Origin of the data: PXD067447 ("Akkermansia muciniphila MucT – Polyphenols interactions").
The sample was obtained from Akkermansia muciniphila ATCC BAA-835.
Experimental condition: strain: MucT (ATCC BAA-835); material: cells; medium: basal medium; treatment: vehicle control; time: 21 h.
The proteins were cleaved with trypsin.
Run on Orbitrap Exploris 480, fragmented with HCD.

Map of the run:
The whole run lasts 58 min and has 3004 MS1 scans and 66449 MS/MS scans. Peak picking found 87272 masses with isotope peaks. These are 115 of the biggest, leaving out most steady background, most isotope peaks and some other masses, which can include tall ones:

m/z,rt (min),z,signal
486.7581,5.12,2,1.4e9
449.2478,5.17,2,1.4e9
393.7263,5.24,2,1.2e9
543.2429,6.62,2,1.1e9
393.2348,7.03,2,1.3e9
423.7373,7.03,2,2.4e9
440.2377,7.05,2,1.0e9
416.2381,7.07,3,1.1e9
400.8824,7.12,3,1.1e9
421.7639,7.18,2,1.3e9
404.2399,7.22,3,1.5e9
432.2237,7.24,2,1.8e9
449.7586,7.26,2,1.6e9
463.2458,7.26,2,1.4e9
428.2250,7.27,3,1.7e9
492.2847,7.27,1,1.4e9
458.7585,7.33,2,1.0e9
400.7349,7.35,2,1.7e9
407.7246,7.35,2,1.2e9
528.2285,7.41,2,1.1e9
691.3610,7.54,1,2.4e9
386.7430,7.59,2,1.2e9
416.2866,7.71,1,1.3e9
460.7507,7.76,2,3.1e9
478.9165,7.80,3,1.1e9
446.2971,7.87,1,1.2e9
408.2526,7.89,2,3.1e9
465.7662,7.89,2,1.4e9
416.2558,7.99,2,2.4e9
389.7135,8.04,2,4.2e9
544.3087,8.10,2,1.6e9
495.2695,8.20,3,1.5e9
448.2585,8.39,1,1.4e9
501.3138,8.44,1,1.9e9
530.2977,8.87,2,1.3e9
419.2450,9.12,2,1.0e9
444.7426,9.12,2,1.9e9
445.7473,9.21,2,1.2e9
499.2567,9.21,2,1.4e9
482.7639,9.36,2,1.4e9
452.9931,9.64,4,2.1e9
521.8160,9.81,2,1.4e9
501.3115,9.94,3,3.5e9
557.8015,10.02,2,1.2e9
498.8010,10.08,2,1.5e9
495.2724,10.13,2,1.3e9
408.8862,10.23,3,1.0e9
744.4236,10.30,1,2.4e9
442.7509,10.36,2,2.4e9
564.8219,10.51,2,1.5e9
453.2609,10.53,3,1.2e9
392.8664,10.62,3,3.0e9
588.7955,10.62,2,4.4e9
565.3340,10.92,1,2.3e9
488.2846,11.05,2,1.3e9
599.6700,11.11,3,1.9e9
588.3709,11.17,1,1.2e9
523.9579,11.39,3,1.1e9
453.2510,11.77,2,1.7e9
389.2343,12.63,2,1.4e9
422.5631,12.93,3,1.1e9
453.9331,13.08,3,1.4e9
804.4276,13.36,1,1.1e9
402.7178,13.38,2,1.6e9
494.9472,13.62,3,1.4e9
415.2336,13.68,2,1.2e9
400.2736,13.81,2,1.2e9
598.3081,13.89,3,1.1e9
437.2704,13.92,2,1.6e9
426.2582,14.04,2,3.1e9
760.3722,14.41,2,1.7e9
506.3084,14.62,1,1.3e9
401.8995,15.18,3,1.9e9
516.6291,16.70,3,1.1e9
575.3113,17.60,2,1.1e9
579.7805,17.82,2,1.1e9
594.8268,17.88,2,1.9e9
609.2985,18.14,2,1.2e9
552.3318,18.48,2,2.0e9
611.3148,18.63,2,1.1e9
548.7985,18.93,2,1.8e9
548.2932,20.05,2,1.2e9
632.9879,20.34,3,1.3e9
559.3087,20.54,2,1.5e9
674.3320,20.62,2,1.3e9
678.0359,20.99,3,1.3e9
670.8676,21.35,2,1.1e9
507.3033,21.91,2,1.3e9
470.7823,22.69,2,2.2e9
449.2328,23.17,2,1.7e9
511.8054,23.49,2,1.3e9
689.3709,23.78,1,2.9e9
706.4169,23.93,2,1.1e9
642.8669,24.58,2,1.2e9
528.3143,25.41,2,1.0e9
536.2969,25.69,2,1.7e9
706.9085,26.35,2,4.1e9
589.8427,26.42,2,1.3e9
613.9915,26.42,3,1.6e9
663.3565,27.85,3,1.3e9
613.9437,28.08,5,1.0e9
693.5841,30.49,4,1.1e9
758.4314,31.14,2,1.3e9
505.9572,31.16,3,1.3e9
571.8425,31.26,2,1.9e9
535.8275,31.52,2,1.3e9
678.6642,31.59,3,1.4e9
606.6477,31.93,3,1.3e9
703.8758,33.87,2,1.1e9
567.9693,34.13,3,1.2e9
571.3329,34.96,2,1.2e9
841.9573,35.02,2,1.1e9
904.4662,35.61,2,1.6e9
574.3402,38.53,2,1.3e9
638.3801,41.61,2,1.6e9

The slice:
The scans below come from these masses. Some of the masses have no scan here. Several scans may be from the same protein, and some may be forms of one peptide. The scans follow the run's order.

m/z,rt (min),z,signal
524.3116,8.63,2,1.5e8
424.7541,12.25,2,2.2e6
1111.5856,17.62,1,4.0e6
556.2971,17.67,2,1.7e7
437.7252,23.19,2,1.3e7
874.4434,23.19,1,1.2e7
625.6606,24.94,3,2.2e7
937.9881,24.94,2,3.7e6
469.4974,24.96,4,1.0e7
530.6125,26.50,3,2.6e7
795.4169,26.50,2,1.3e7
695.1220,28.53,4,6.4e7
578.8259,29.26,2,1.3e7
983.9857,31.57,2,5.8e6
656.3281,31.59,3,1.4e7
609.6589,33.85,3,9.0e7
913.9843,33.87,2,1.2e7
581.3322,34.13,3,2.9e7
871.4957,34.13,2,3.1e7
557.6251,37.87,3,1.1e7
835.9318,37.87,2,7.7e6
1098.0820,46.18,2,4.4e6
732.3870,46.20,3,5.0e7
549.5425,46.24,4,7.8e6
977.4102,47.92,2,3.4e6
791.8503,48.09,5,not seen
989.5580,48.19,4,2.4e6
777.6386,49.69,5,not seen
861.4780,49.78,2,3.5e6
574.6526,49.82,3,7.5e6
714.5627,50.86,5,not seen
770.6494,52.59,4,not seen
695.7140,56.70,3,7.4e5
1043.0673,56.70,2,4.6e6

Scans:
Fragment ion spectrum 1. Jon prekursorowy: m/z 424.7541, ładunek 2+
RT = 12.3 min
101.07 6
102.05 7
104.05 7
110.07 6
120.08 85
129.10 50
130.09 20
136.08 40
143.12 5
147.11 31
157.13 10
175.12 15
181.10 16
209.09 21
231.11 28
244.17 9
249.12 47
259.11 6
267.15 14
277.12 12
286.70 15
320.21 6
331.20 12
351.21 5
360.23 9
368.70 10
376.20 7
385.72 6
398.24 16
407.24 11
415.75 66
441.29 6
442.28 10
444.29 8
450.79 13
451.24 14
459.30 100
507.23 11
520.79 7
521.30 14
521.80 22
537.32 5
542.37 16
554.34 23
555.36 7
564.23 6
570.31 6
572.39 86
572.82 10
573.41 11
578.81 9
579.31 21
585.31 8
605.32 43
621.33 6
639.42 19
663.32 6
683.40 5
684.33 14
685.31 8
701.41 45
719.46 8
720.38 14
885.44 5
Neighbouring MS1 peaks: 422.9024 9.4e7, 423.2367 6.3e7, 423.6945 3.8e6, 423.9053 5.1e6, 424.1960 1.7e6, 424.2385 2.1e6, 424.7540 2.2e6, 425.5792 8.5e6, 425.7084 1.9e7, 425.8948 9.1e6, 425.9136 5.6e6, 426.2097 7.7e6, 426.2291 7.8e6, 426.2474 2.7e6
Ranking:
1) EFIGRVK, very high
Identified fragments: a(1) = 102.05 | immonium F = 120.08 | y(1)-H2O = 129.10 | y(1)-NH3 = 130.09 | y(1) = 147.11 | a(2) = 249.12 | b(2)-H2O = 259.11 | b(2) = 277.12 | y(5)(2+) = 286.70 | y(6)(2+) = 360.23 | parent-H2O(2+) = 415.75 | y(4)-H2O = 441.29 | y(4)-NH3 = 442.28 | y(4) = 459.30 | y(5)-NH3 = 555.36 | y(5) = 572.39 | b(5)-H2O = 585.31 | y(6) = 719.46

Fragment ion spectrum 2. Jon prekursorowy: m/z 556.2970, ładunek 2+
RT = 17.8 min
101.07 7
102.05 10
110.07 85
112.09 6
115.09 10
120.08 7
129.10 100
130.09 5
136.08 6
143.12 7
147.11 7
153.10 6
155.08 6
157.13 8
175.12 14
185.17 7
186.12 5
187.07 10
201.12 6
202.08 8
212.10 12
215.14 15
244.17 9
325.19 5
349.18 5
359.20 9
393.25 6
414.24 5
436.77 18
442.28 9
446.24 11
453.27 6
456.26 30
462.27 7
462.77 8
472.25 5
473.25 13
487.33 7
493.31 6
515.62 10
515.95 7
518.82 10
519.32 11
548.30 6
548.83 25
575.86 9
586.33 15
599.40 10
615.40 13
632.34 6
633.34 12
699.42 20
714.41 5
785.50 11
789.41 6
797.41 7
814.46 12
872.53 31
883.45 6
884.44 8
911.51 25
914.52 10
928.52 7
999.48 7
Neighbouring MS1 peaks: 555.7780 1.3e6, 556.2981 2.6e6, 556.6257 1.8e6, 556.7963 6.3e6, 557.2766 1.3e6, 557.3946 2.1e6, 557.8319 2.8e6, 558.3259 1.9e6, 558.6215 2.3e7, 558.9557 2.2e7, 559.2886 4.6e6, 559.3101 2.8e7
Ranking:
1) SNPNLLNPSR, high
Identified fragments: immonium R-NH3 = 112.09 | y(1) = 175.12 | b(2) = 202.08 | y(3) = 359.20 | y(4) = 473.25 | y(5) = 586.33 | y(6) = 699.42

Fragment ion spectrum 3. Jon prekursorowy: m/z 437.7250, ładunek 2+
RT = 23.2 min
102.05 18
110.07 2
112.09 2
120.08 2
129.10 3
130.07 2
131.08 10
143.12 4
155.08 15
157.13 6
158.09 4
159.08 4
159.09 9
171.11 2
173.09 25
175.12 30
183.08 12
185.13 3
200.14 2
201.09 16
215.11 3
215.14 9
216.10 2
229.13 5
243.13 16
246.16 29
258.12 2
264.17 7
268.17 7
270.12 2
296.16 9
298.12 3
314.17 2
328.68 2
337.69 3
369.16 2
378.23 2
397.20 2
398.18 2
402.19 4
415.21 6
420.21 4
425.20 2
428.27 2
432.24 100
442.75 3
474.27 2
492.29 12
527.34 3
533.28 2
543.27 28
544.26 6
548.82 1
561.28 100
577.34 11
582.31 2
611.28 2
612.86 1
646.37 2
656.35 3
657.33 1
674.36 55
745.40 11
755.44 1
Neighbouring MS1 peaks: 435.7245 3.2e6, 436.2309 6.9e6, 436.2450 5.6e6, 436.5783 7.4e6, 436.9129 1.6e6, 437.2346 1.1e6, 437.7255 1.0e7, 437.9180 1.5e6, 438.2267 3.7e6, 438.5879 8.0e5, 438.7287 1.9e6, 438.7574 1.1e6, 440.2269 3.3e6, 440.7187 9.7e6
Ranking:
1) EALEWAR, very high
Identified fragments: a(1) = 102.05 | immonium R-NH3 = 112.09 | internal AL-CO = 157.13 | y(1)-NH3 = 158.09 | immonium W = 159.09 | a(2) = 173.09 | y(1) = 175.12 | b(2)-H2O = 183.08 | internal AL = 185.13 | b(2) = 201.09 | internal LE-CO = 215.14 | y(2)-NH3 = 229.13 | internal LE = 243.13 | y(2) = 246.16 | internal WA = 258.12 | b(3)-H2O = 296.16 | b(3) = 314.17 | y(5)-H2O(2+) = 328.68 | y(5)(2+) = 337.69 | y(3)-NH3 = 415.21 | b(4)-H2O = 425.20 | y(3) = 432.24 | y(4)-H2O = 543.27 | y(4) = 561.28 | b(5)-H2O = 611.28 | y(5)-H2O = 656.35 | y(5)-NH3 = 657.33 | y(5) = 674.36 | y(6) = 745.40

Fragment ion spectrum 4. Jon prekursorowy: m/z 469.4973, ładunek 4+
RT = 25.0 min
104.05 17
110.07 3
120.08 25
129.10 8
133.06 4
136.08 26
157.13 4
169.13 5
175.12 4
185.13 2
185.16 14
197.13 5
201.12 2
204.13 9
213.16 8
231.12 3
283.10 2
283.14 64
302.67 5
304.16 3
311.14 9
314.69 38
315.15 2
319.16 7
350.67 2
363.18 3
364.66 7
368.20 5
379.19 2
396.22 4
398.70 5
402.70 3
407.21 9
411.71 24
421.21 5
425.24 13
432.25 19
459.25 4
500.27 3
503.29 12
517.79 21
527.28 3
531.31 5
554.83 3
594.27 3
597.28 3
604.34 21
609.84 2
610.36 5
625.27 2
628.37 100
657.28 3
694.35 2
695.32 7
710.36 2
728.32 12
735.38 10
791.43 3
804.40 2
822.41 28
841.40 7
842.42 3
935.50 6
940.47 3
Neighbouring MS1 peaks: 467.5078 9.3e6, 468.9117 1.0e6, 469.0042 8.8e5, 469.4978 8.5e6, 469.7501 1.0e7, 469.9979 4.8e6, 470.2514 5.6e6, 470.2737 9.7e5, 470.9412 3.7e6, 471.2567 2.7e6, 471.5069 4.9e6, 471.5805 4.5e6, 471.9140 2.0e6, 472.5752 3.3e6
Ranking:
1) MKHMEAIVLSMTAKER, very high
Identified fragments: immonium M = 104.05 | immonium H = 110.07 | y(1) = 175.12 | y(5)(2+) = 302.67 | y(2) = 304.16 | b(6)(2+) = 364.66 | y(6)(2+) = 368.20 | b(3)-H2O = 379.19 | y(7)-H2O(2+) = 402.70 | y(7)(2+) = 411.71 | b(7)(2+) = 421.21 | y(3) = 432.25 | y(8)-H2O(2+) = 459.25 | y(4) = 503.29 | y(9)(2+) = 517.79 | b(9)(2+) = 527.28 | y(5) = 604.34 | y(11)(2+) = 609.84 | b(5) = 657.28 | b(6) = 728.32 | y(6) = 735.38 | y(7)-H2O = 804.40 | y(7) = 822.41 | b(7) = 841.40 | b(15)-NH3(2+) = 842.42 | y(8) = 935.50 | b(8) = 940.47

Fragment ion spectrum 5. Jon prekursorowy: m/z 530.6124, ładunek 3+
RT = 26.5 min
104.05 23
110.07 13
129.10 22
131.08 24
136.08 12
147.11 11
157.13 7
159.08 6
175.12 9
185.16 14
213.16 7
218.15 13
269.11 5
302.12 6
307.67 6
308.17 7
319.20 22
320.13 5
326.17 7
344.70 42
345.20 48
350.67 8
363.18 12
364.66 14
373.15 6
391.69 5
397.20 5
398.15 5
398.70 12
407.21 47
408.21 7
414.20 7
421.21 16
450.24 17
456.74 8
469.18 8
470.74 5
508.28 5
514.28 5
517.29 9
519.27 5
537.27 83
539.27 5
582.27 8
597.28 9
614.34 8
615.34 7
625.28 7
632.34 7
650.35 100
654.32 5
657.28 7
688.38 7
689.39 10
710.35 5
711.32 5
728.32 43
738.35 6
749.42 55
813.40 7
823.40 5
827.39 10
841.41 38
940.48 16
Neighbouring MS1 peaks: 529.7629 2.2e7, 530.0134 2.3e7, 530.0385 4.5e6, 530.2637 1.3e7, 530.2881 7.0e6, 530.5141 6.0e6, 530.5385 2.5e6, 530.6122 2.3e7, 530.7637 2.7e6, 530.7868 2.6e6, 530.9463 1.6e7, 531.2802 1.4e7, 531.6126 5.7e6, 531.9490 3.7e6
Relative to scan 4, this peptide measures about 285.14 Da lighter. Shared peaks include scan 4's b(5), b(6), b(6)(2+), b(7), b(7)(2+) and b(8). Shifted by that mass: scan 4's y(4) to 218.15 (y(2) here), y(5) to 319.20 (y(3) here), y(6) to 450.24 (y(4) here), y(7) to 537.27 (y(5) here), y(8) to 650.35 (y(6) here).
Ranking:
1) MKHMEAIVLSMTAK, very high
Identified fragments: immonium M = 104.05 | immonium H = 110.07 | y(1)-H2O = 129.10 | y(1) = 147.11 | internal IV-CO = 185.16 | internal IV = 213.16 | y(2) = 218.15 | internal HM = 269.11 | internal SMT-H2O = 302.12 | y(3) = 319.20 | internal SMT = 320.13 | b(6)(2+) = 364.66 | b(3) = 397.20 | internal HME = 398.15 | b(7)(2+) = 421.21 | y(4) = 450.24 | internal HMEA = 469.18 | b(8)(2+) = 470.74 | y(5) = 537.27 | y(6)-H2O = 632.34 | y(6) = 650.35 | b(5) = 657.28 | b(6) = 728.32 | y(7) = 749.42 | b(7) = 841.41 | b(8) = 940.48

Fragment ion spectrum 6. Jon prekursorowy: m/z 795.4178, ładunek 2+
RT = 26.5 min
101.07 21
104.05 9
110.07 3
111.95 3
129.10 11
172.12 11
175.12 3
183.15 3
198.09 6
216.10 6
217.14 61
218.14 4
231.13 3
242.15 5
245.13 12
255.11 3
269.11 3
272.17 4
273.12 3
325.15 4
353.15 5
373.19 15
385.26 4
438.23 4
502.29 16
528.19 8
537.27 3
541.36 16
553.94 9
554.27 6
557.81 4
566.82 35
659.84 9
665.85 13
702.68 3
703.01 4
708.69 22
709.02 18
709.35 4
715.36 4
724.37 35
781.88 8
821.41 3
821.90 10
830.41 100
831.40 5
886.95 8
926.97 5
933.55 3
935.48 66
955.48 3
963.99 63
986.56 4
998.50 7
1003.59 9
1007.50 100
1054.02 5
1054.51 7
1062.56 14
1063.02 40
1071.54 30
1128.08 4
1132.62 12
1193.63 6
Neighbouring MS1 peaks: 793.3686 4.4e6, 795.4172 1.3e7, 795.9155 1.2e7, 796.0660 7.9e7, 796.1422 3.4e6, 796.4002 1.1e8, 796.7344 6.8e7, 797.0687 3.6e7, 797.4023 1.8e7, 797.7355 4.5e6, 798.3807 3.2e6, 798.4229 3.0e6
Ranking:
1) MKHMEAIVLSMTAK, high
Identified fragments: immonium M = 104.05 | immonium H = 110.07 | y(1)-H2O = 129.10 | y(5) = 537.27 | y(12)(2+) = 665.85 | y(9) = 933.55 | y(11) = 1193.63

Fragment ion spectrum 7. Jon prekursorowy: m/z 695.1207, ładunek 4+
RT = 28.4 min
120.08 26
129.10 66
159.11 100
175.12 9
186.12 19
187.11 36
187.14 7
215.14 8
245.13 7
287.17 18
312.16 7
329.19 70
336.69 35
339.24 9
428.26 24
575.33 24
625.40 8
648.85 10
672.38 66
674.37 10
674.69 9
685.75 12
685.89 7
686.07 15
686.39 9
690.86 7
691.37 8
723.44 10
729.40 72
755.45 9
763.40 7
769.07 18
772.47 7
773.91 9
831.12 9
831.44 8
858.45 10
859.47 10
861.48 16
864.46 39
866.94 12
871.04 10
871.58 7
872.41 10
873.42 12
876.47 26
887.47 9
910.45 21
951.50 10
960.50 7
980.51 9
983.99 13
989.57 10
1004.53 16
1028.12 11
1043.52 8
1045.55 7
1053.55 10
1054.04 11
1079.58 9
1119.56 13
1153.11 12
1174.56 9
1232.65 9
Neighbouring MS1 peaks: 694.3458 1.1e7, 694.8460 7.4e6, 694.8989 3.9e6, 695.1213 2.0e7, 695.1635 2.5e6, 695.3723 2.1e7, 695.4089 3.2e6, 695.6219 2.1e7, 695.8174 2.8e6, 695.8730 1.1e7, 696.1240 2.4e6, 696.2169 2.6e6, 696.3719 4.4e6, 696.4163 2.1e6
Ranking:
1) SVTGKPIKFSGEGEKLDQFGPFVPGR, very high
Identified fragments: immonium F = 120.08 | a(2) = 159.11 | y(1) = 175.12 | internal GK = 186.12 | b(2) = 187.11 | internal PF = 245.13 | internal TGK = 287.17 | y(3)-NH3 = 312.16 | y(3) = 329.19 | y(6)(2+) = 336.69 | internal KPI = 339.24 | y(4) = 428.26 | y(5) = 575.33 | y(6) = 672.38 | parent-NH3(4+) = 690.86 | y(7) = 729.40 | y(21)(3+) = 769.07 | y(14)(2+) = 773.91 | y(24)(3+) = 864.46 | y(16)(2+) = 866.94 | y(8) = 876.47 | b(17)(2+) = 887.47 | y(17)(2+) = 910.45 | b(18)(2+) = 951.50 | y(18)(2+) = 983.99 | y(9) = 1004.53 | b(20)(2+) = 1053.55 | y(10) = 1119.56 | y(21)(2+) = 1153.11 | y(11) = 1232.65

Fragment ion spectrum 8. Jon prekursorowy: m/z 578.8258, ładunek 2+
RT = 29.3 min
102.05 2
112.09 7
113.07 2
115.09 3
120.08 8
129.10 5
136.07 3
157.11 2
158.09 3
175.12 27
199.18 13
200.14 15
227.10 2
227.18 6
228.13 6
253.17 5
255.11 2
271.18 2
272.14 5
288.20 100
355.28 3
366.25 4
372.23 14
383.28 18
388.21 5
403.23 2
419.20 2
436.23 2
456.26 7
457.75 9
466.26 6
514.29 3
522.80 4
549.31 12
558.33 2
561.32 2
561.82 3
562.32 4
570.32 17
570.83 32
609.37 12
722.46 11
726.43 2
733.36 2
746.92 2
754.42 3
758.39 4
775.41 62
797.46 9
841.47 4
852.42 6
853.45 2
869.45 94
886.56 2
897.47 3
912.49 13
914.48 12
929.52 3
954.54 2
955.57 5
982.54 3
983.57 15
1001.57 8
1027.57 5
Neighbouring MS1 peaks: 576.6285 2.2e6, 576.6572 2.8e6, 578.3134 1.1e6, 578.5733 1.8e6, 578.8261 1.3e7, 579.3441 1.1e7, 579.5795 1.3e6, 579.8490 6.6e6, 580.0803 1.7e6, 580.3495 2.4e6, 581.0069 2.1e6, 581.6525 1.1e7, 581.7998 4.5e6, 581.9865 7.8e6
Ranking:
1) NIADALRDIR, very high
Identified fragments: immonium R-NH3 = 112.09 | y(1)-H2O = 157.11 | y(1)-NH3 = 158.09 | y(1) = 175.12 | a(2) = 200.14 | b(2) = 228.13 | a(3) = 271.18 | internal RD = 272.14 | y(2) = 288.20 | y(6)(2+) = 372.23 | y(3) = 403.23 | y(8)-H2O(2+) = 456.26 | y(6)-NH3 = 726.43 | b(7) = 754.42 | b(8)-NH3 = 852.42 | b(8) = 869.45 | y(8)-NH3 = 912.49 | y(8) = 929.52 | a(9) = 954.54 | b(9) = 982.54

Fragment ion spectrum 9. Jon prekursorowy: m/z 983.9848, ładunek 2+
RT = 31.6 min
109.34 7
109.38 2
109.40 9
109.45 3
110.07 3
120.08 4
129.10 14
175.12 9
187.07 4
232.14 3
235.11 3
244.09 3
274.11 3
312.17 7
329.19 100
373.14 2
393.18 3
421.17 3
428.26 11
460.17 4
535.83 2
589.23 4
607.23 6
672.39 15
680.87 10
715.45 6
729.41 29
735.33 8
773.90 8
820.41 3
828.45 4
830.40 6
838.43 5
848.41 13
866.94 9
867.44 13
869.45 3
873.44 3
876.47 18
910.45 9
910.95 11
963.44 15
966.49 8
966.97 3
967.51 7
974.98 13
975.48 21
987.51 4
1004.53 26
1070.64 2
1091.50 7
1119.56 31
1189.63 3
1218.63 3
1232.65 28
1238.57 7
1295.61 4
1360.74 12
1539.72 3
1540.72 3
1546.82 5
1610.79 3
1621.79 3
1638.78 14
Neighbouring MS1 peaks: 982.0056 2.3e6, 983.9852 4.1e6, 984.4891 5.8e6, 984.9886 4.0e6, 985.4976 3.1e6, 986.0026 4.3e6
Relative to scan 7, this peptide measures about 810.50 Da lighter. Recurring here: scan 7's y(7), y(8), y(9), y(10), y(11), y(14)(2+), y(16)(2+) and y(17)(2+).
Ranking:
1) FSGEGEKLDQFGPFVPGR, very high
Identified fragments: immonium F = 120.08 | y(1) = 175.12 | internal GE = 187.07 | y(2) = 232.14 | b(2) = 235.11 | internal DQ = 244.09 | y(3)-NH3 = 312.17 | y(3) = 329.19 | internal GEGE = 373.14 | a(4) = 393.18 | b(4) = 421.17 | y(4) = 428.26 | b(6)-H2O = 589.23 | b(6) = 607.23 | y(6) = 672.39 | y(12)(2+) = 680.87 | y(7) = 729.41 | b(7) = 735.33 | y(14)(2+) = 773.90 | b(8)-H2O = 830.40 | y(15)(2+) = 838.43 | b(8) = 848.41 | y(16)(2+) = 866.94 | y(16)(2+) 13C = 867.44 | y(8) = 876.47 | y(17)(2+) = 910.45 | y(17)(2+) 13C = 910.95 | b(9) = 963.44 | parent-H2O(2+) = 974.98 | parent-NH3(2+) = 975.48 | y(9)-NH3 = 987.51 | y(9) = 1004.53 | b(10) = 1091.50 | y(10) = 1119.56 | y(11) = 1232.65 | b(11) = 1238.57 | y(12) = 1360.74 | b(14) = 1539.72 | b(14) 13C = 1540.72 | y(14) = 1546.82 | a(15) = 1610.79 | b(15) = 1638.78

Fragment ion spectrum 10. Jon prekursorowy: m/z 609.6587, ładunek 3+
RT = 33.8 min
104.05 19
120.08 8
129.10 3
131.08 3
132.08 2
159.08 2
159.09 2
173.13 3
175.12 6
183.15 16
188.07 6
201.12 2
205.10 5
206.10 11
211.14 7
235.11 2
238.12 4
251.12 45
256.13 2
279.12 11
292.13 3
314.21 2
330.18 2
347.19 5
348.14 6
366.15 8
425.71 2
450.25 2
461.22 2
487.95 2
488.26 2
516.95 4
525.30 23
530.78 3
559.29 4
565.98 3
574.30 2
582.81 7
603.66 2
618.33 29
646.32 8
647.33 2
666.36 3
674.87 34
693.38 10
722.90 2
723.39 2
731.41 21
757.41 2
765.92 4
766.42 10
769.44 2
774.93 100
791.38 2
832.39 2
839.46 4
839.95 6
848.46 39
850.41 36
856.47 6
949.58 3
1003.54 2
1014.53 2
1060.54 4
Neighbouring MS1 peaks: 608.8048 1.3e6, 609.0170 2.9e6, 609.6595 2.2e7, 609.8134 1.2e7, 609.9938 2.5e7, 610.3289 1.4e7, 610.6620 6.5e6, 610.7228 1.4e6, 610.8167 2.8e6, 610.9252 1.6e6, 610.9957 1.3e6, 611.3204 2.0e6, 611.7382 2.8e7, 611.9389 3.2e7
Ranking:
1) MFSLLADKLDNTFRR, very high
Identified fragments: immonium M = 104.05 | immonium F = 120.08 | internal SL-CO = 173.13 | y(1) = 175.12 | internal SL = 201.12 | internal FS = 235.11 | a(2) = 251.12 | b(2) = 279.12 | internal SLL = 314.21 | y(5)(2+) = 347.19 | b(3)-H2O = 348.14 | b(3) = 366.15 | y(12)(3+) = 487.95 | y(13)(3+) = 516.95 | y(8)(2+) = 525.30 | b(10)-NH3(2+) = 559.29 | y(14)(3+) = 565.98 | y(9)(2+) = 582.81 | parent-H2O(3+) = 603.66 | y(10)(2+) = 618.33 | y(11)-NH3(2+) = 666.36 | y(11)(2+) = 674.87 | y(5) = 693.38 | y(12)-NH3(2+) = 722.90 | y(12)(2+) = 731.41 | y(13)-H2O(2+) = 765.92 | y(13)-NH3(2+) = 766.42 | y(13)(2+) = 774.93 | y(6)-NH3 = 791.38 | y(14)-H2O(2+) = 839.46 | y(14)-NH3(2+) = 839.95 | y(14)(2+) = 848.46

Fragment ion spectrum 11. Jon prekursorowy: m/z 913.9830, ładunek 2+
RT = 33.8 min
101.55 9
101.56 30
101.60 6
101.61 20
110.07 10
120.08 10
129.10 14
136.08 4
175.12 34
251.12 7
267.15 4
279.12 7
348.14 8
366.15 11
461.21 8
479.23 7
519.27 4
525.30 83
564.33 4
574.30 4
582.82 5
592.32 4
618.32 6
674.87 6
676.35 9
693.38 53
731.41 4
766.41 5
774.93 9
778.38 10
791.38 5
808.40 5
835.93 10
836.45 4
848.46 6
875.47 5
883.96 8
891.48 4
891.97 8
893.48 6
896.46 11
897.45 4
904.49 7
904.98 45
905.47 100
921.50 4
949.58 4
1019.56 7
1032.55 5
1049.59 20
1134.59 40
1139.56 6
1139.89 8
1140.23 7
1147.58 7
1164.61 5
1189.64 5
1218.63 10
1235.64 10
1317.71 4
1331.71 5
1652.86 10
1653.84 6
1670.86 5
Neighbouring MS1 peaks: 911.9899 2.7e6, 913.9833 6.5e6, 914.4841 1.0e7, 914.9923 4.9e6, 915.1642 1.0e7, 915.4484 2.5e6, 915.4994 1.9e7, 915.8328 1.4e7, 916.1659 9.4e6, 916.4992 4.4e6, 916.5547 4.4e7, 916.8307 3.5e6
Same neutral mass as scan 10, at another charge and at about the same time. Shared peaks include scan 10's y(5), y(8)(2+), y(9)(2+), y(10)(2+), y(11)(2+), y(12)(2+), y(13)(2+) and y(14)(2+).
Ranking:
1) MFSLLADKLDNTFRR, very high
Identified fragments: immonium F = 120.08 | y(1) = 175.12 | a(2) = 251.12 | b(2) = 279.12 | b(3)-H2O = 348.14 | b(3) = 366.15 | b(4)-H2O = 461.21 | b(4) = 479.23 | internal NTFR = 519.27 | y(8)(2+) = 525.30 | b(5)-H2O = 574.30 | y(9)(2+) = 582.82 | b(5) = 592.32 | y(10)(2+) = 618.32 | y(11)(2+) = 674.87 | y(5)-NH3 = 676.35 | y(5) = 693.38 | y(12)(2+) = 731.41 | y(13)-NH3(2+) = 766.41 | y(13)(2+) = 774.93 | b(7) = 778.38 | y(6)-NH3 = 791.38 | y(6) = 808.40 | y(14)(2+) = 848.46 | parent-H2O(2+) = 904.98 | parent-NH3(2+) = 905.47 | y(7) = 921.50 | b(9) = 1019.56 | y(8)-NH3 = 1032.55 | y(8) = 1049.59 | b(10) = 1134.59 | y(9)-NH3 = 1147.58 | y(9) = 1164.61 | y(10)-NH3 = 1218.63 | y(10) = 1235.64 | y(11)-NH3 = 1331.71 | b(14) = 1652.86

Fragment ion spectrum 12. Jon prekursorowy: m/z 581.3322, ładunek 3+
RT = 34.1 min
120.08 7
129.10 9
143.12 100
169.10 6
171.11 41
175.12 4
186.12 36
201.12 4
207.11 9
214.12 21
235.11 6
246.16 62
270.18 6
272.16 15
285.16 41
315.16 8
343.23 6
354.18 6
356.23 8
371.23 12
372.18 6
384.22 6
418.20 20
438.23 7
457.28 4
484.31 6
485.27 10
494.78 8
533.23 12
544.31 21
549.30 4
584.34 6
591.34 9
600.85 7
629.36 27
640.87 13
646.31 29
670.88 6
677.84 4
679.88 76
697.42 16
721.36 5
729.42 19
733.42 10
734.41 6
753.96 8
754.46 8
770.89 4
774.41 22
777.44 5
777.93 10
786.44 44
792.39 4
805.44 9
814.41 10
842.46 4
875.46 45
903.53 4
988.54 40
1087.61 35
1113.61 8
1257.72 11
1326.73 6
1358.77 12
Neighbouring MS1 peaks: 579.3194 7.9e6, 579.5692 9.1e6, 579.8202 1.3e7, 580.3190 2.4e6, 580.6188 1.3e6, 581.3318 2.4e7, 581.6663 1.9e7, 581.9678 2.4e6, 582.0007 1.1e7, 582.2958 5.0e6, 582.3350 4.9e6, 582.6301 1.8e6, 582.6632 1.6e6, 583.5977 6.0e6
Ranking:
1) AVNVTGIVLTKLDGDAR, very high
Identified fragments: a(2) = 143.12 | b(2) = 171.11 | y(1) = 175.12 | internal VN-CO = 186.12 | internal VT = 201.12 | internal VN = 214.12 | y(2) = 246.16 | internal GIV = 270.18 | internal TGI = 272.16 | b(3) = 285.16 | internal NVT = 315.16 | internal LTK = 343.23 | a(4) = 356.23 | internal VTGI = 371.23 | b(4) = 384.22 | y(4) = 418.20 | y(8)(2+) = 438.23 | a(5) = 457.28 | b(5) = 485.27 | y(9)(2+) = 494.78 | y(5) = 533.23 | y(10)(2+) = 544.31 | y(11)(2+) = 600.85 | y(12)(2+) = 629.36 | y(6) = 646.31 | y(13)-H2O(2+) = 670.88 | y(13)(2+) = 679.88 | y(14)(2+) = 729.42 | y(7) = 774.41 | y(15)-H2O(2+) = 777.44 | y(15)-NH3(2+) = 777.93 | y(15)(2+) = 786.44 | y(8) = 875.46 | y(9) = 988.54 | y(10) = 1087.61 | y(12) = 1257.72 | y(13) = 1358.77

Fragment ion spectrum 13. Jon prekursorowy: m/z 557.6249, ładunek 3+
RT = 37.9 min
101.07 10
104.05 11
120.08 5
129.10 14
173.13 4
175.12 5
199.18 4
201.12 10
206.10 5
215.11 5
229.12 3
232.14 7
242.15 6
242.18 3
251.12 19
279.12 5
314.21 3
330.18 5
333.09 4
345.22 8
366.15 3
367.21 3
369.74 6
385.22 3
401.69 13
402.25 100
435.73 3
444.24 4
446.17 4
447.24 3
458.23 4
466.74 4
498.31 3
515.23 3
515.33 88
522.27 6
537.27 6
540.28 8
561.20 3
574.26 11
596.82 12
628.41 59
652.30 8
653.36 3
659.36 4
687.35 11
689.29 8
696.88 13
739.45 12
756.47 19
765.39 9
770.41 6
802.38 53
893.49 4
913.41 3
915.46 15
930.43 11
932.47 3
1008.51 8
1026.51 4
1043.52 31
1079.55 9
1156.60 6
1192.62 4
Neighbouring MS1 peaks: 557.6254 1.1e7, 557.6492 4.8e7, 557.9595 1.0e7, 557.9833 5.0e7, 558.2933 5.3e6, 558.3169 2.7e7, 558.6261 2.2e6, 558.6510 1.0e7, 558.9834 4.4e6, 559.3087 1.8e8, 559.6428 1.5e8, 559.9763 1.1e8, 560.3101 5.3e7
Compared with scan 11, the neutral mass is about 156.10 Da lighter. The peaks in common include that scan's b(2), b(3) and y(1). Shifted by that mass, divided by the ion's charge: scan 11's y(5) to 537.27 (y(4) here), y(6) to 652.30 (y(5) here), y(7) to 765.39 (y(6) here), y(8) to 893.49 (y(7) here), y(8)(2+) to 447.24 (y(7)(2+) here).
Ranking:
1) MFSLLADKLDNTFR, very high
Identified fragments: immonium M = 104.05 | immonium F = 120.08 | y(1) = 175.12 | a(2) = 251.12 | b(2) = 279.12 | b(3) = 366.15 | y(7)(2+) = 447.24 | y(4) = 537.27 | y(9)(2+) = 540.28 | y(10)(2+) = 596.82 | y(5) = 652.30 | y(11)(2+) = 653.36 | y(12)(2+) = 696.88 | y(6) = 765.39 | y(13)(2+) = 770.41 | y(7) = 893.49 | y(8) = 1008.51 | y(9) = 1079.55 | y(10) = 1192.62
Looks chimeric with: IKDCGGIDLQILGIGR, charge 3, m/z 557.65; its peaks: y(2) = 232.14 | b(2) = 242.18 | y(3) = 345.22 | y(4) = 402.25 | y(5) = 515.33 | b(6) = 574.26 | y(6) = 628.41 | b(7) = 687.35 | y(7) = 756.47 | b(8) = 802.38 | b(9) = 915.46 | b(10) = 1043.52 | b(11) = 1156.60

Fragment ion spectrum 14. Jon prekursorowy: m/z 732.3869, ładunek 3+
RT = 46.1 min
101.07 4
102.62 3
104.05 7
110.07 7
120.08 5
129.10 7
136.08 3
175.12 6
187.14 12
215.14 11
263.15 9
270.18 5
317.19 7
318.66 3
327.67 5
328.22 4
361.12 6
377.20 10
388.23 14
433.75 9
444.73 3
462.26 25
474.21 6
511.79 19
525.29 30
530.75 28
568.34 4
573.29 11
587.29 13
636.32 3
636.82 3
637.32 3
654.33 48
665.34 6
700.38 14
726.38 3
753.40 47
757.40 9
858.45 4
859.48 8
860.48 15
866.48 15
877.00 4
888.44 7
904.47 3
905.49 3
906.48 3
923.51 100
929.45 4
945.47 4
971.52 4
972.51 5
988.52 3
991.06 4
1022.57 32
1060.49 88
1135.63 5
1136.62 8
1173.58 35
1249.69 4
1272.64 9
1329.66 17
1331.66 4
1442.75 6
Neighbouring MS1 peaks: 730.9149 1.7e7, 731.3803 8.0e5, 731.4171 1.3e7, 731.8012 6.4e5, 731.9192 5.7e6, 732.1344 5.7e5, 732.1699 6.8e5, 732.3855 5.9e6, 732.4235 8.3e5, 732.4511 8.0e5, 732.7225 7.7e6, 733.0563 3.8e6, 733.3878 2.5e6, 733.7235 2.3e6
Ranking:
1) MADRILGMGDIVGLVEHAAAR, very high
Identified fragments: immonium M = 104.05 | immonium H = 110.07 | y(1) = 175.12 | y(5)(2+) = 263.15 | internal IVG = 270.18 | y(3) = 317.19 | y(6)-H2O(2+) = 318.66 | y(6)(2+) = 327.67 | internal GMGD = 361.12 | y(7)(2+) = 377.20 | y(4) = 388.23 | y(8)(2+) = 433.75 | b(8)(2+) = 444.73 | y(9)(2+) = 462.26 | y(10)(2+) = 511.79 | y(5) = 525.29 | b(10)(2+) = 530.75 | y(11)(2+) = 568.34 | b(5) = 587.29 | y(6)-H2O = 636.32 | b(12)(2+) = 636.82 | b(12)(2+) 13C = 637.32 | y(6) = 654.33 | b(13)(2+) = 665.34 | b(6) = 700.38 | parent-H2O(3+) = 726.38 | y(7) = 753.40 | b(7) = 757.40 | y(8) = 866.48 | b(8) = 888.44 | b(17)(2+) = 904.47 | y(9)-H2O = 905.49 | y(9)-NH3 = 906.48 | y(9) = 923.51 | b(9) = 945.47 | y(19)-NH3(2+) = 988.52 | y(10) = 1022.57 | b(10) = 1060.49 | b(11) = 1173.58 | b(12) = 1272.64 | b(13) = 1329.66 | b(14) = 1442.75

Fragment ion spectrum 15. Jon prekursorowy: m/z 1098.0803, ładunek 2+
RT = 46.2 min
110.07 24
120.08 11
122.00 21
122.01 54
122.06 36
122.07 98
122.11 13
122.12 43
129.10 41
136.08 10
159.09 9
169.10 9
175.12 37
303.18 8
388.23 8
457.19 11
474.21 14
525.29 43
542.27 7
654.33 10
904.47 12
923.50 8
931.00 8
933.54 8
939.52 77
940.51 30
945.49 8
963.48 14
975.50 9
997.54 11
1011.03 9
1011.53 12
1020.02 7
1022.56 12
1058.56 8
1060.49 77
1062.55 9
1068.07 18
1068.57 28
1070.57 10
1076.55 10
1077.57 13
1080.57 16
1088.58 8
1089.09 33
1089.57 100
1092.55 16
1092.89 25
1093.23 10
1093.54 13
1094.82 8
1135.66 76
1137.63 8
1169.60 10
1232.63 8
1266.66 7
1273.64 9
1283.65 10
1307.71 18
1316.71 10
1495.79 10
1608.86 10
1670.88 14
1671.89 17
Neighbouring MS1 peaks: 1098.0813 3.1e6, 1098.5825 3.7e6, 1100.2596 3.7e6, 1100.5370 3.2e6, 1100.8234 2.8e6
The same neutral mass as scan 14, at another charge and at about the same time. Shared peaks include scan 14's b(10), b(17)(2+), y(1), y(4), y(5), y(6), y(9) and y(10).
Ranking:
1) MADRILGMGDIVGLVEHAAAR, very high
Identified fragments: immonium H = 110.07 | y(1) = 175.12 | y(4) = 388.23 | b(4)-NH3 = 457.19 | b(4) = 474.21 | y(5) = 525.29 | y(6) = 654.33 | b(17)(2+) = 904.47 | y(9) = 923.50 | y(18)-NH3(2+) = 931.00 | y(18)(2+) = 939.52 | b(19)(2+) = 975.50 | b(20)(2+) = 1011.03 | b(20)(2+) 13C = 1011.53 | y(10) = 1022.56 | b(10) = 1060.49 | parent-H2O(2+) = 1089.09 | parent-NH3(2+) = 1089.57 | y(11) = 1135.66 | y(13) = 1307.71 | y(15) = 1495.79 | y(16) = 1608.86 | b(16) = 1670.88 | b(16) 13C = 1671.89

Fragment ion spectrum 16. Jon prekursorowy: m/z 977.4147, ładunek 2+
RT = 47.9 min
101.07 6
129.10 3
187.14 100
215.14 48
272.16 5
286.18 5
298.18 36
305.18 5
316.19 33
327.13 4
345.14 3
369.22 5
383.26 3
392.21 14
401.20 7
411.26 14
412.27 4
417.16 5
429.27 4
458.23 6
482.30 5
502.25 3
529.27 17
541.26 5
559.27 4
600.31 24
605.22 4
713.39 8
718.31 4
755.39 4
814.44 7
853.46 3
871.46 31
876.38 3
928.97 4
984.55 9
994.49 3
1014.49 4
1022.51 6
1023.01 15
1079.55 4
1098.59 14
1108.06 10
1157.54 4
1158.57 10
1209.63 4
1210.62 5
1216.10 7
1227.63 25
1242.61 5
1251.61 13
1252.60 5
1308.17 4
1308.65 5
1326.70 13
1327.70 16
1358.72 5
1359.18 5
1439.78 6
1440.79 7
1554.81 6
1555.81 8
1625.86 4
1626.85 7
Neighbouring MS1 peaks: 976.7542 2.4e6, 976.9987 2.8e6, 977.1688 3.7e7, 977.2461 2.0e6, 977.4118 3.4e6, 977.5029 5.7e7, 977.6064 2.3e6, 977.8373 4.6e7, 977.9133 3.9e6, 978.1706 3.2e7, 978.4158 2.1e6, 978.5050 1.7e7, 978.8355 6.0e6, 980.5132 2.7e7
Ranking:
1) MMSGQFDFNDFLDQMK, low
Identified fragments: immonium Q = 101.07 | y(1)-H2O = 129.10 | y(9) = 1157.54

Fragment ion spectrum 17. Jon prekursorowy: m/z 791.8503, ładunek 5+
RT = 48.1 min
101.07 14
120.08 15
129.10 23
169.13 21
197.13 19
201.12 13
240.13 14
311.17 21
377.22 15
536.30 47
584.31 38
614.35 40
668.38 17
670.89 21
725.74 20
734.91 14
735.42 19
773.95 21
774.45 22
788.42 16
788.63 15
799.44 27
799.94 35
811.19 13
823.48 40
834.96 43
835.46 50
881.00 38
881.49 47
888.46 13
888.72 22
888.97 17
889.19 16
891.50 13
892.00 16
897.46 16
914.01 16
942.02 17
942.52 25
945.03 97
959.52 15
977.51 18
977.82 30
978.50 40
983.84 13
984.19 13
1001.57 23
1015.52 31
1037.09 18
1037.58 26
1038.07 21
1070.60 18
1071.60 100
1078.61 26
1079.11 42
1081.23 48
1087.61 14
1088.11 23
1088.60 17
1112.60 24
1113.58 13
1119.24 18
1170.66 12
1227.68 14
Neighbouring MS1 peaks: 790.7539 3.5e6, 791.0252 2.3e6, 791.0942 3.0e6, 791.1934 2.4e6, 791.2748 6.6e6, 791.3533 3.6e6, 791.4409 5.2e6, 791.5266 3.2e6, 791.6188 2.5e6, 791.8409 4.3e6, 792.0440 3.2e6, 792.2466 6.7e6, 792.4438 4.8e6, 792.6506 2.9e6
Ranking:
1) RPLLVAC[Propionamide]DLVRPAAVDQLATLAEQIGVPVYKPAPGSR, very low
Identified fragments: immonium Q = 101.07 | internal VP-CO = 169.13 | internal VP = 197.13 | internal PAA = 240.13 | y(10)(2+) = 536.30 | y(6) = 584.31 | y(12)(2+) = 614.35 | internal PLLVAC[Propionamide] = 668.38 | y(13)(2+) = 670.89 | y(14)(2+) = 734.91 | y(14)(2+) 13C = 735.42 | b(14)(2+) = 773.95 | b(14)(2+) 13C = 774.45 | y(15)(2+) = 799.44 | y(15)(2+) 13C = 799.94 | b(15)(2+) = 823.48 | y(16)(2+) = 834.96 | y(16)(2+) 13C = 835.46 | b(16)(2+) = 881.00 | b(16)(2+) 13C = 881.49 | y(17)(2+) = 891.50 | y(17)(2+) 13C = 892.00 | y(18)(2+) = 942.02 | y(18)(2+) 13C = 942.52 | b(17)(2+) = 945.03 | b(18)(2+) = 1001.57 | b(19)(2+) = 1037.09 | b(19)(2+) 13C = 1037.58 | y(10) = 1071.60 | b(20)-H2O(2+) = 1078.61 | b(20)-NH3(2+) = 1079.11 | b(20)(2+) = 1087.61 | b(20)(2+) 13C = 1088.11 | y(11) = 1170.66 | y(12) = 1227.68

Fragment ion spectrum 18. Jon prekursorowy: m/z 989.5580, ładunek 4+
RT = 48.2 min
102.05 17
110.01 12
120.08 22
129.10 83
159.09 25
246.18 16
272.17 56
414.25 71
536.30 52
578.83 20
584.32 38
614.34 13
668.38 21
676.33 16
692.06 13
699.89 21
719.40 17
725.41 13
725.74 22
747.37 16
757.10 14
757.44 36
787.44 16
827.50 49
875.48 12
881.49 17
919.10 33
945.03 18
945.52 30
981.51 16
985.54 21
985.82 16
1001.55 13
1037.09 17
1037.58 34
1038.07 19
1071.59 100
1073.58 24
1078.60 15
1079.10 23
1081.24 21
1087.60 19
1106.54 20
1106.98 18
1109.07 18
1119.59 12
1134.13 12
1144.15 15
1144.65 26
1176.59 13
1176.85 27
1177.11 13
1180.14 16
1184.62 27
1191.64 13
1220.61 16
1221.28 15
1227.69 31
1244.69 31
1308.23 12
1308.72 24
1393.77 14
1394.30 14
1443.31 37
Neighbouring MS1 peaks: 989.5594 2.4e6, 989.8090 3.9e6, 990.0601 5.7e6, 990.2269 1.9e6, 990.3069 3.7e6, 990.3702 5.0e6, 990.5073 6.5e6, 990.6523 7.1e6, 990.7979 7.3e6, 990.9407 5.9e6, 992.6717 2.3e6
Ranking:
1) RPLLVAC[Propionamide]DLVRPAAVDQLATLAEQIGVPVYKPAPGSR, very low
Identified fragments: immonium E = 102.05 | y(10)(2+) = 536.30 | y(6) = 584.32 | y(12)(2+) = 614.34 | internal PLLVAC[Propionamide] = 668.38 | b(20)(3+) = 725.41 | b(20)(3+) 13C = 725.74 | y(8) = 875.48 | b(17)(2+) = 945.03 | b(17)(2+) 13C = 945.52 | b(18)(2+) = 1001.55 | b(19)(2+) = 1037.09 | b(19)(2+) 13C = 1037.58 | y(10) = 1071.59 | b(20)-H2O(2+) = 1078.60 | b(20)-NH3(2+) = 1079.10 | b(20)(2+) = 1087.60 | b(21)(2+) = 1144.15 | b(21)(2+) 13C = 1144.65 | y(12) = 1227.69 | b(24)(2+) = 1308.23 | b(24)(2+) 13C = 1308.72 | y(27)-H2O(2+) = 1393.77 | y(28)-H2O(2+) = 1443.31

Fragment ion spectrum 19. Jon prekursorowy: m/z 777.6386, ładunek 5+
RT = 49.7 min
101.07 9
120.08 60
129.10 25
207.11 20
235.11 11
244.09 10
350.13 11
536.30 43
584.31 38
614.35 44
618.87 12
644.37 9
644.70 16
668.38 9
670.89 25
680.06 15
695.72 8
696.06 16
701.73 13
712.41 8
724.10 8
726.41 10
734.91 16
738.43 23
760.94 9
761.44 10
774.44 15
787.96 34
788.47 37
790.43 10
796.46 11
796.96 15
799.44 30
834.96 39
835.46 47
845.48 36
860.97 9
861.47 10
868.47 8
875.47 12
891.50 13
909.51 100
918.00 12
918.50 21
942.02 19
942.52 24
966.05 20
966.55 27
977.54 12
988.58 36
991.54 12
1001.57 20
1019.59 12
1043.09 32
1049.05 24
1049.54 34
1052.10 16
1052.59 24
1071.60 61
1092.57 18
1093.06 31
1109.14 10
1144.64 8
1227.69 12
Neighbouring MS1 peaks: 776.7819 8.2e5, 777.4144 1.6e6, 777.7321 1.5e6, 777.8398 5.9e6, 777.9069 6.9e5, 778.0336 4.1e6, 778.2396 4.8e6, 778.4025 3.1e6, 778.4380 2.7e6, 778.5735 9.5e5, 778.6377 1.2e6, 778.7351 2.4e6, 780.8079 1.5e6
Ranking:
1) RPLLVACDLVRPAAVDQLATLAEQIGVPVYKPAPGSR, very high
Identified fragments: immonium Q = 101.07 | internal DQ = 244.09 | y(10)(2+) = 536.30 | y(6) = 584.31 | y(12)(2+) = 614.35 | b(11)(2+) = 618.87 | b(18)(3+) = 644.37 | b(18)(3+) 13C = 644.70 | y(13)(2+) = 670.89 | b(20)(3+) = 701.73 | y(7) = 712.41 | y(14)-NH3(2+) = 726.41 | y(14)(2+) = 734.91 | b(14)(2+) = 738.43 | b(15)(2+) = 787.96 | b(15)(2+) 13C = 788.47 | y(15)-H2O(2+) = 790.43 | y(15)(2+) = 799.44 | y(16)(2+) = 834.96 | y(16)(2+) 13C = 835.46 | b(16)(2+) = 845.48 | b(8) = 868.47 | y(8) = 875.47 | y(17)(2+) = 891.50 | b(17)(2+) = 909.51 | y(18)(2+) = 942.02 | y(18)(2+) 13C = 942.52 | b(18)(2+) = 966.05 | b(18)(2+) 13C = 966.55 | y(19)(2+) = 977.54 | b(19)(2+) = 1001.57 | b(20)-H2O(2+) = 1043.09 | b(20)(2+) = 1052.10 | b(20)(2+) 13C = 1052.59 | y(10) = 1071.60 | y(12) = 1227.69

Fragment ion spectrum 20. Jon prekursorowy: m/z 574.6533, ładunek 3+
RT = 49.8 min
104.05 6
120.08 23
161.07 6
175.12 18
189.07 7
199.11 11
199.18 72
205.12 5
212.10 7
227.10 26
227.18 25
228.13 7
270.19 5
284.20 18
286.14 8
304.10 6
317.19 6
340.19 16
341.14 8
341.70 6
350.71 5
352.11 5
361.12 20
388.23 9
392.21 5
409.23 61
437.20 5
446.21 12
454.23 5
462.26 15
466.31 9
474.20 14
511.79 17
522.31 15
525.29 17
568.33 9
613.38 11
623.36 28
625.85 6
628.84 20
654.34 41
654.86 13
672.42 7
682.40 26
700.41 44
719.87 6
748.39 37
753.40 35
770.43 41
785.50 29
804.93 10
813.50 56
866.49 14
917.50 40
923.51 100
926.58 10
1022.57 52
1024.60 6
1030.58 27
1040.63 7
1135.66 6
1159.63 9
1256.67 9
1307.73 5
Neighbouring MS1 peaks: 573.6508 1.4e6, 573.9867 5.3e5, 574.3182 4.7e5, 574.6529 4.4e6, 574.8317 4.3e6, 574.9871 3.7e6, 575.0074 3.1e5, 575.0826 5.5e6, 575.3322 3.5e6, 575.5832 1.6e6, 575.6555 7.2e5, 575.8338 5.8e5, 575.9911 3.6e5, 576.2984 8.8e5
Relative to scan 14, the neutral mass is about 473.20 Da lighter. Recurring here: scan 14's y(5), y(7), y(8), y(9), y(9)(2+), y(10), y(10)(2+) and y(11)(2+). Moved by the same mass: scan 14's b(6) to 227.18 (b(2) here), b(7) to 284.20 (b(3) here).
Ranking:
1) ILGMGDIVGLVEHAAAR, very high
Identified fragments: immonium M = 104.05 | internal GM-CO = 161.07 | y(1) = 175.12 | internal GM = 189.07 | a(2) = 199.18 | b(2) = 227.18 | b(3) = 284.20 | internal GDI = 286.14 | internal MGD = 304.10 | y(3) = 317.19 | internal GMGD = 361.12 | y(4) = 388.23 | y(9)(2+) = 462.26 | y(10)(2+) = 511.79 | y(5) = 525.29 | y(11)(2+) = 568.33 | y(12)(2+) = 625.85 | y(14)(2+) = 719.87 | y(15)(2+) = 748.39 | y(7) = 753.40 | y(16)(2+) = 804.93 | y(8) = 866.49 | y(9) = 923.51 | y(10) = 1022.57 | y(11) = 1135.66
Looks chimeric with: LRPVFSIINPELFFTLPHR, charge 4, m/z 574.83; its peaks: y(3) = 409.23 | b(4) = 466.31 | y(4) = 522.31 | b(5) = 613.38 | y(5) = 623.36 | b(6) = 700.41 | y(6) = 770.43 | b(7) = 813.50 | y(7) = 917.50 | b(8) = 926.58 | y(8) = 1030.58 | b(9) = 1040.63 | y(9) = 1159.63 | y(10) = 1256.67

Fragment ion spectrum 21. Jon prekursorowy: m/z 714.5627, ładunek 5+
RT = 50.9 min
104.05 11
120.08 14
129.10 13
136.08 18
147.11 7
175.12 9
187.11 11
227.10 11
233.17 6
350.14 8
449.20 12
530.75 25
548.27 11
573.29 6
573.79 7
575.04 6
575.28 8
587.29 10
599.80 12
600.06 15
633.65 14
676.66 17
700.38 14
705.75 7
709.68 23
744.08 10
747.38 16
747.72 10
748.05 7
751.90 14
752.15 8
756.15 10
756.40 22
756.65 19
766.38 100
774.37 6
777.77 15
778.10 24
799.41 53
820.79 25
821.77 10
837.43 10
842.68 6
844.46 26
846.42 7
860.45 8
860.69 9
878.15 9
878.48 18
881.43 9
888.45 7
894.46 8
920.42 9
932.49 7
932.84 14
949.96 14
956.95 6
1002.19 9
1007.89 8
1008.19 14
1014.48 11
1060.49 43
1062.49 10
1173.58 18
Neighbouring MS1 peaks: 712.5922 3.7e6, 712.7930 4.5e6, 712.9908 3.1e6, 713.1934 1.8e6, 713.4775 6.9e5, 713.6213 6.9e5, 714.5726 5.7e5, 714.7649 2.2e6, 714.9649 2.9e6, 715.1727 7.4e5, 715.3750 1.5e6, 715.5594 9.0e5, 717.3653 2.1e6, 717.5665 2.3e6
Compared with scan 14, this peptide measures about 1373.64 Da heavier. The peaks in common include that scan's b(5), b(6), b(8), b(10), b(10)(2+), b(11) and y(1). Moved by the same mass, divided by the ion's charge: that scan's y(5)(2+) to 949.96 (y(17)(2+) here), y(6)(2+) to 1014.48 (y(18)(2+) here).
Ranking:
1) MADRILGMGDIVGLVEHAAARIDEEQAAKSMDR, high
Identified fragments: immonium M = 104.05 | y(1) = 175.12 | b(10)(2+) = 530.75 | b(5) = 587.29 | y(17)(3+) = 633.65 | y(18)(3+) = 676.66 | b(6) = 700.38 | y(19)(3+) = 709.68 | y(20)(3+) = 747.38 | y(21)(3+) = 766.38 | y(22)(3+) = 799.41 | a(8) = 860.45 | y(16)(2+) = 881.43 | b(8) = 888.45 | y(17)(2+) = 949.96 | y(18)(2+) = 1014.48 | b(10) = 1060.49 | b(11) = 1173.58

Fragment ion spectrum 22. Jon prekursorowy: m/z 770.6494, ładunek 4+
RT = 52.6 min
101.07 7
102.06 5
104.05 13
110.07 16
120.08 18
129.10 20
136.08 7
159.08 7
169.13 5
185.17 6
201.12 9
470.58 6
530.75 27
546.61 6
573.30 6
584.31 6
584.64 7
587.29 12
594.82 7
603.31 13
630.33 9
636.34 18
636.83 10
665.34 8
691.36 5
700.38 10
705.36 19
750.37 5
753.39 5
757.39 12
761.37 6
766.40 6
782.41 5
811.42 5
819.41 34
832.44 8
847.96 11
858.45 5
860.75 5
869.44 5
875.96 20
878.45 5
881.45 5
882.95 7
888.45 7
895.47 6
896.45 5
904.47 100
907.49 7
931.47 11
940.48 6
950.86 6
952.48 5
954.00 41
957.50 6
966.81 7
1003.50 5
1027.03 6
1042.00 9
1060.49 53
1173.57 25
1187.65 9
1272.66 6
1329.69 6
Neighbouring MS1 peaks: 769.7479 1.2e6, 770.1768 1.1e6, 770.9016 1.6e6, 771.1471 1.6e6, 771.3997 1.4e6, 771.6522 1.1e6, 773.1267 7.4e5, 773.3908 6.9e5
Compared with scan 21, the neutral mass is about 489.21 Da lighter. Recurring here: that scan's b(5), b(6), b(8), b(10), b(10)(2+) and b(11). Moved by the same mass, divided by the ion's charge: scan 21's y(17)(2+) to 705.36 (y(13)(2+) here), y(17)(3+) to 470.58 (y(13)(3+) here), y(19)(3+) to 546.61 (y(15)(3+) here), y(20)(3+) to 584.31 (y(16)(3+) here), y(22)(3+) to 636.34 (y(18)(3+) here).
Ranking:
1) MADRILGMGDIVGLVEHAAARIDEEQAAK, high
Identified fragments: immonium Q = 101.07 | immonium E = 102.06 | immonium M = 104.05 | immonium H = 110.07 | y(1)-H2O = 129.10 | y(2)-NH3 = 201.12 | y(13)(3+) = 470.58 | b(10)(2+) = 530.75 | y(15)(3+) = 546.61 | y(16)(3+) = 584.31 | b(5) = 587.29 | b(17)(3+) = 603.31 | y(18)(3+) = 636.34 | b(12)(2+) = 636.83 | b(13)(2+) = 665.34 | b(6) = 700.38 | y(13)(2+) = 705.36 | b(7) = 757.39 | y(14)-NH3(2+) = 761.37 | parent-NH3(4+) = 766.40 | y(15)(2+) = 819.41 | y(25)(3+) = 869.44 | y(16)(2+) = 875.96 | b(8) = 888.45 | b(17)-H2O(2+) = 895.47 | b(17)(2+) = 904.47 | b(18)-NH3(2+) = 931.47 | y(18)(2+) = 954.00 | b(10) = 1060.49 | b(11) = 1173.57 | b(12) = 1272.66 | b(13) = 1329.69

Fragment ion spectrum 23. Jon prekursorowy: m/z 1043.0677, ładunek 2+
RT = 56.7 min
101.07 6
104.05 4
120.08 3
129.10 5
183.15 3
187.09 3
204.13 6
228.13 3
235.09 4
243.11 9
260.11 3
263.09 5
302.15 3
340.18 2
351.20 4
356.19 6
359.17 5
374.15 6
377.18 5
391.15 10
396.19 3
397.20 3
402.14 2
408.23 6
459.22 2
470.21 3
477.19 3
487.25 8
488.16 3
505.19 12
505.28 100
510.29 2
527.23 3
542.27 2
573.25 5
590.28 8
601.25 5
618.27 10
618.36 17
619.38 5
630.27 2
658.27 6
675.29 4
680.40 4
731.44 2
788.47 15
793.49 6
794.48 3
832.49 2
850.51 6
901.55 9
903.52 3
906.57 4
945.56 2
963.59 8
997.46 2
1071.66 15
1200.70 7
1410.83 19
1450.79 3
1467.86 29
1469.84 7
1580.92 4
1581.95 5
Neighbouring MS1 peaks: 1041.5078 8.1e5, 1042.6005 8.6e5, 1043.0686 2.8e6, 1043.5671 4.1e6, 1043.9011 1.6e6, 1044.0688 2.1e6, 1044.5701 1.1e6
Ranking:
1) MMQNLGPLEGLLGLLPGFGK, very high
Identified fragments: immonium Q = 101.07 | immonium M = 104.05 | immonium F = 120.08 | y(1)-H2O = 129.10 | y(2) = 204.13 | internal NL = 228.13 | a(2) = 235.09 | internal QN = 243.11 | internal MQ = 260.11 | b(2) = 263.09 | internal PGF = 302.15 | internal PLE = 340.18 | y(3) = 351.20 | internal QNL = 356.19 | internal PGFG = 359.17 | internal MQN = 374.15 | b(3) = 391.15 | y(4) = 408.23 | a(4) = 477.19 | b(4)-NH3 = 488.16 | b(4) = 505.19 | y(5) = 505.28 | internal PLEGL = 510.29 | a(5) = 590.28 | b(5)-NH3 = 601.25 | b(5) = 618.27 | y(6) = 618.36 | b(6)-NH3 = 658.27 | b(6) = 675.29 | y(7) = 731.44 | y(8) = 788.47 | y(9) = 901.55 | y(18)-NH3(2+) = 903.52 | b(9)-NH3 = 997.46 | y(11) = 1071.66 | y(12) = 1200.70 | y(14) = 1410.83 | y(15) = 1467.86

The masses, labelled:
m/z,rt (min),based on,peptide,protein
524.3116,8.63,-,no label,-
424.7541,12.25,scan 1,EFIGRVK,ffh
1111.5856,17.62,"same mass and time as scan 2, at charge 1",SNPNLLNPSR,ffh
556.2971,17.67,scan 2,SNPNLLNPSR,ffh
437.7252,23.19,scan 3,EALEWAR,ffh
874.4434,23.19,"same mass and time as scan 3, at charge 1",EALEWAR,ffh
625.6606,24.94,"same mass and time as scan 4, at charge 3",MKHMEAIVLSMTAKER,ffh
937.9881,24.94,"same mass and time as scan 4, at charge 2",MKHMEAIVLSMTAKER,ffh
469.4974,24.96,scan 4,MKHMEAIVLSMTAKER,ffh
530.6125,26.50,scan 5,MKHMEAIVLSMTAK,ffh
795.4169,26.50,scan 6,MKHMEAIVLSMTAK,ffh
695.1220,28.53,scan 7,SVTGKPIKFSGEGEKLDQFGPFVPGR,ffh
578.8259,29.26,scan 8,NIADALRDIR,ffh
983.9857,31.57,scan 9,FSGEGEKLDQFGPFVPGR,ffh
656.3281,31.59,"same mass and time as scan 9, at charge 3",FSGEGEKLDQFGPFVPGR,ffh
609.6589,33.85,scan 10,MFSLLADKLDNTFRR,ffh
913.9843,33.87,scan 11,MFSLLADKLDNTFRR,ffh
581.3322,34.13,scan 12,AVNVTGIVLTKLDGDAR,ffh
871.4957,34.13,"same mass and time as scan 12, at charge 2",AVNVTGIVLTKLDGDAR,ffh
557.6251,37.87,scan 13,MFSLLADKLDNTFR,ffh
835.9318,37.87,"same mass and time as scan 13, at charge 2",MFSLLADKLDNTFR,ffh
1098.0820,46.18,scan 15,MADRILGMGDIVGLVEHAAAR,ffh
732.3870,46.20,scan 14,MADRILGMGDIVGLVEHAAAR,ffh
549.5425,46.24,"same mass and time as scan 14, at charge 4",MADRILGMGDIVGLVEHAAAR,ffh
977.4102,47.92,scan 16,MMSGQFDFNDFLDQMK (uncertain),"ffh, if the peptide is right"
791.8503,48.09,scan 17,RPLLVAC[Propionamide]DLVRPAAVDQLATLAEQIGVPVYKPAPGSR (only a guess),"ffh, if the peptide is right"
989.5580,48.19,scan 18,RPLLVAC[Propionamide]DLVRPAAVDQLATLAEQIGVPVYKPAPGSR (only a guess),"ffh, if the peptide is right"
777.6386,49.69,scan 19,RPLLVACDLVRPAAVDQLATLAEQIGVPVYKPAPGSR,ffh
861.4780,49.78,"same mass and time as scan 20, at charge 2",ILGMGDIVGLVEHAAAR,ffh
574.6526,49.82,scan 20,ILGMGDIVGLVEHAAAR,ffh
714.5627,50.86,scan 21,MADRILGMGDIVGLVEHAAARIDEEQAAKSMDR,ffh
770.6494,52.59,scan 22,MADRILGMGDIVGLVEHAAARIDEEQAAK,ffh
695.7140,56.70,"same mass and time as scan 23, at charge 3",MMQNLGPLEGLLGLLPGFGK,ffh
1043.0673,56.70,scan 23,MMQNLGPLEGLLGLLPGFGK,ffh

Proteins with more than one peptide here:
- Scans 1, 2, 3, 4, 5, 6, 7, 8, 9, 10, 11, 12, 13, 14, 15, 19, 20, 21, 22 and 23: 17 peptides of Signal recognition particle protein (ffh, B2UPS9). These scans cover residues 1-15, 26-35, 50-56, 128-164, 172-178, 237-253, 262-320, 337-356 and 371-396 of its 479 residues. Scans 16, 17 and 18 may belong here too.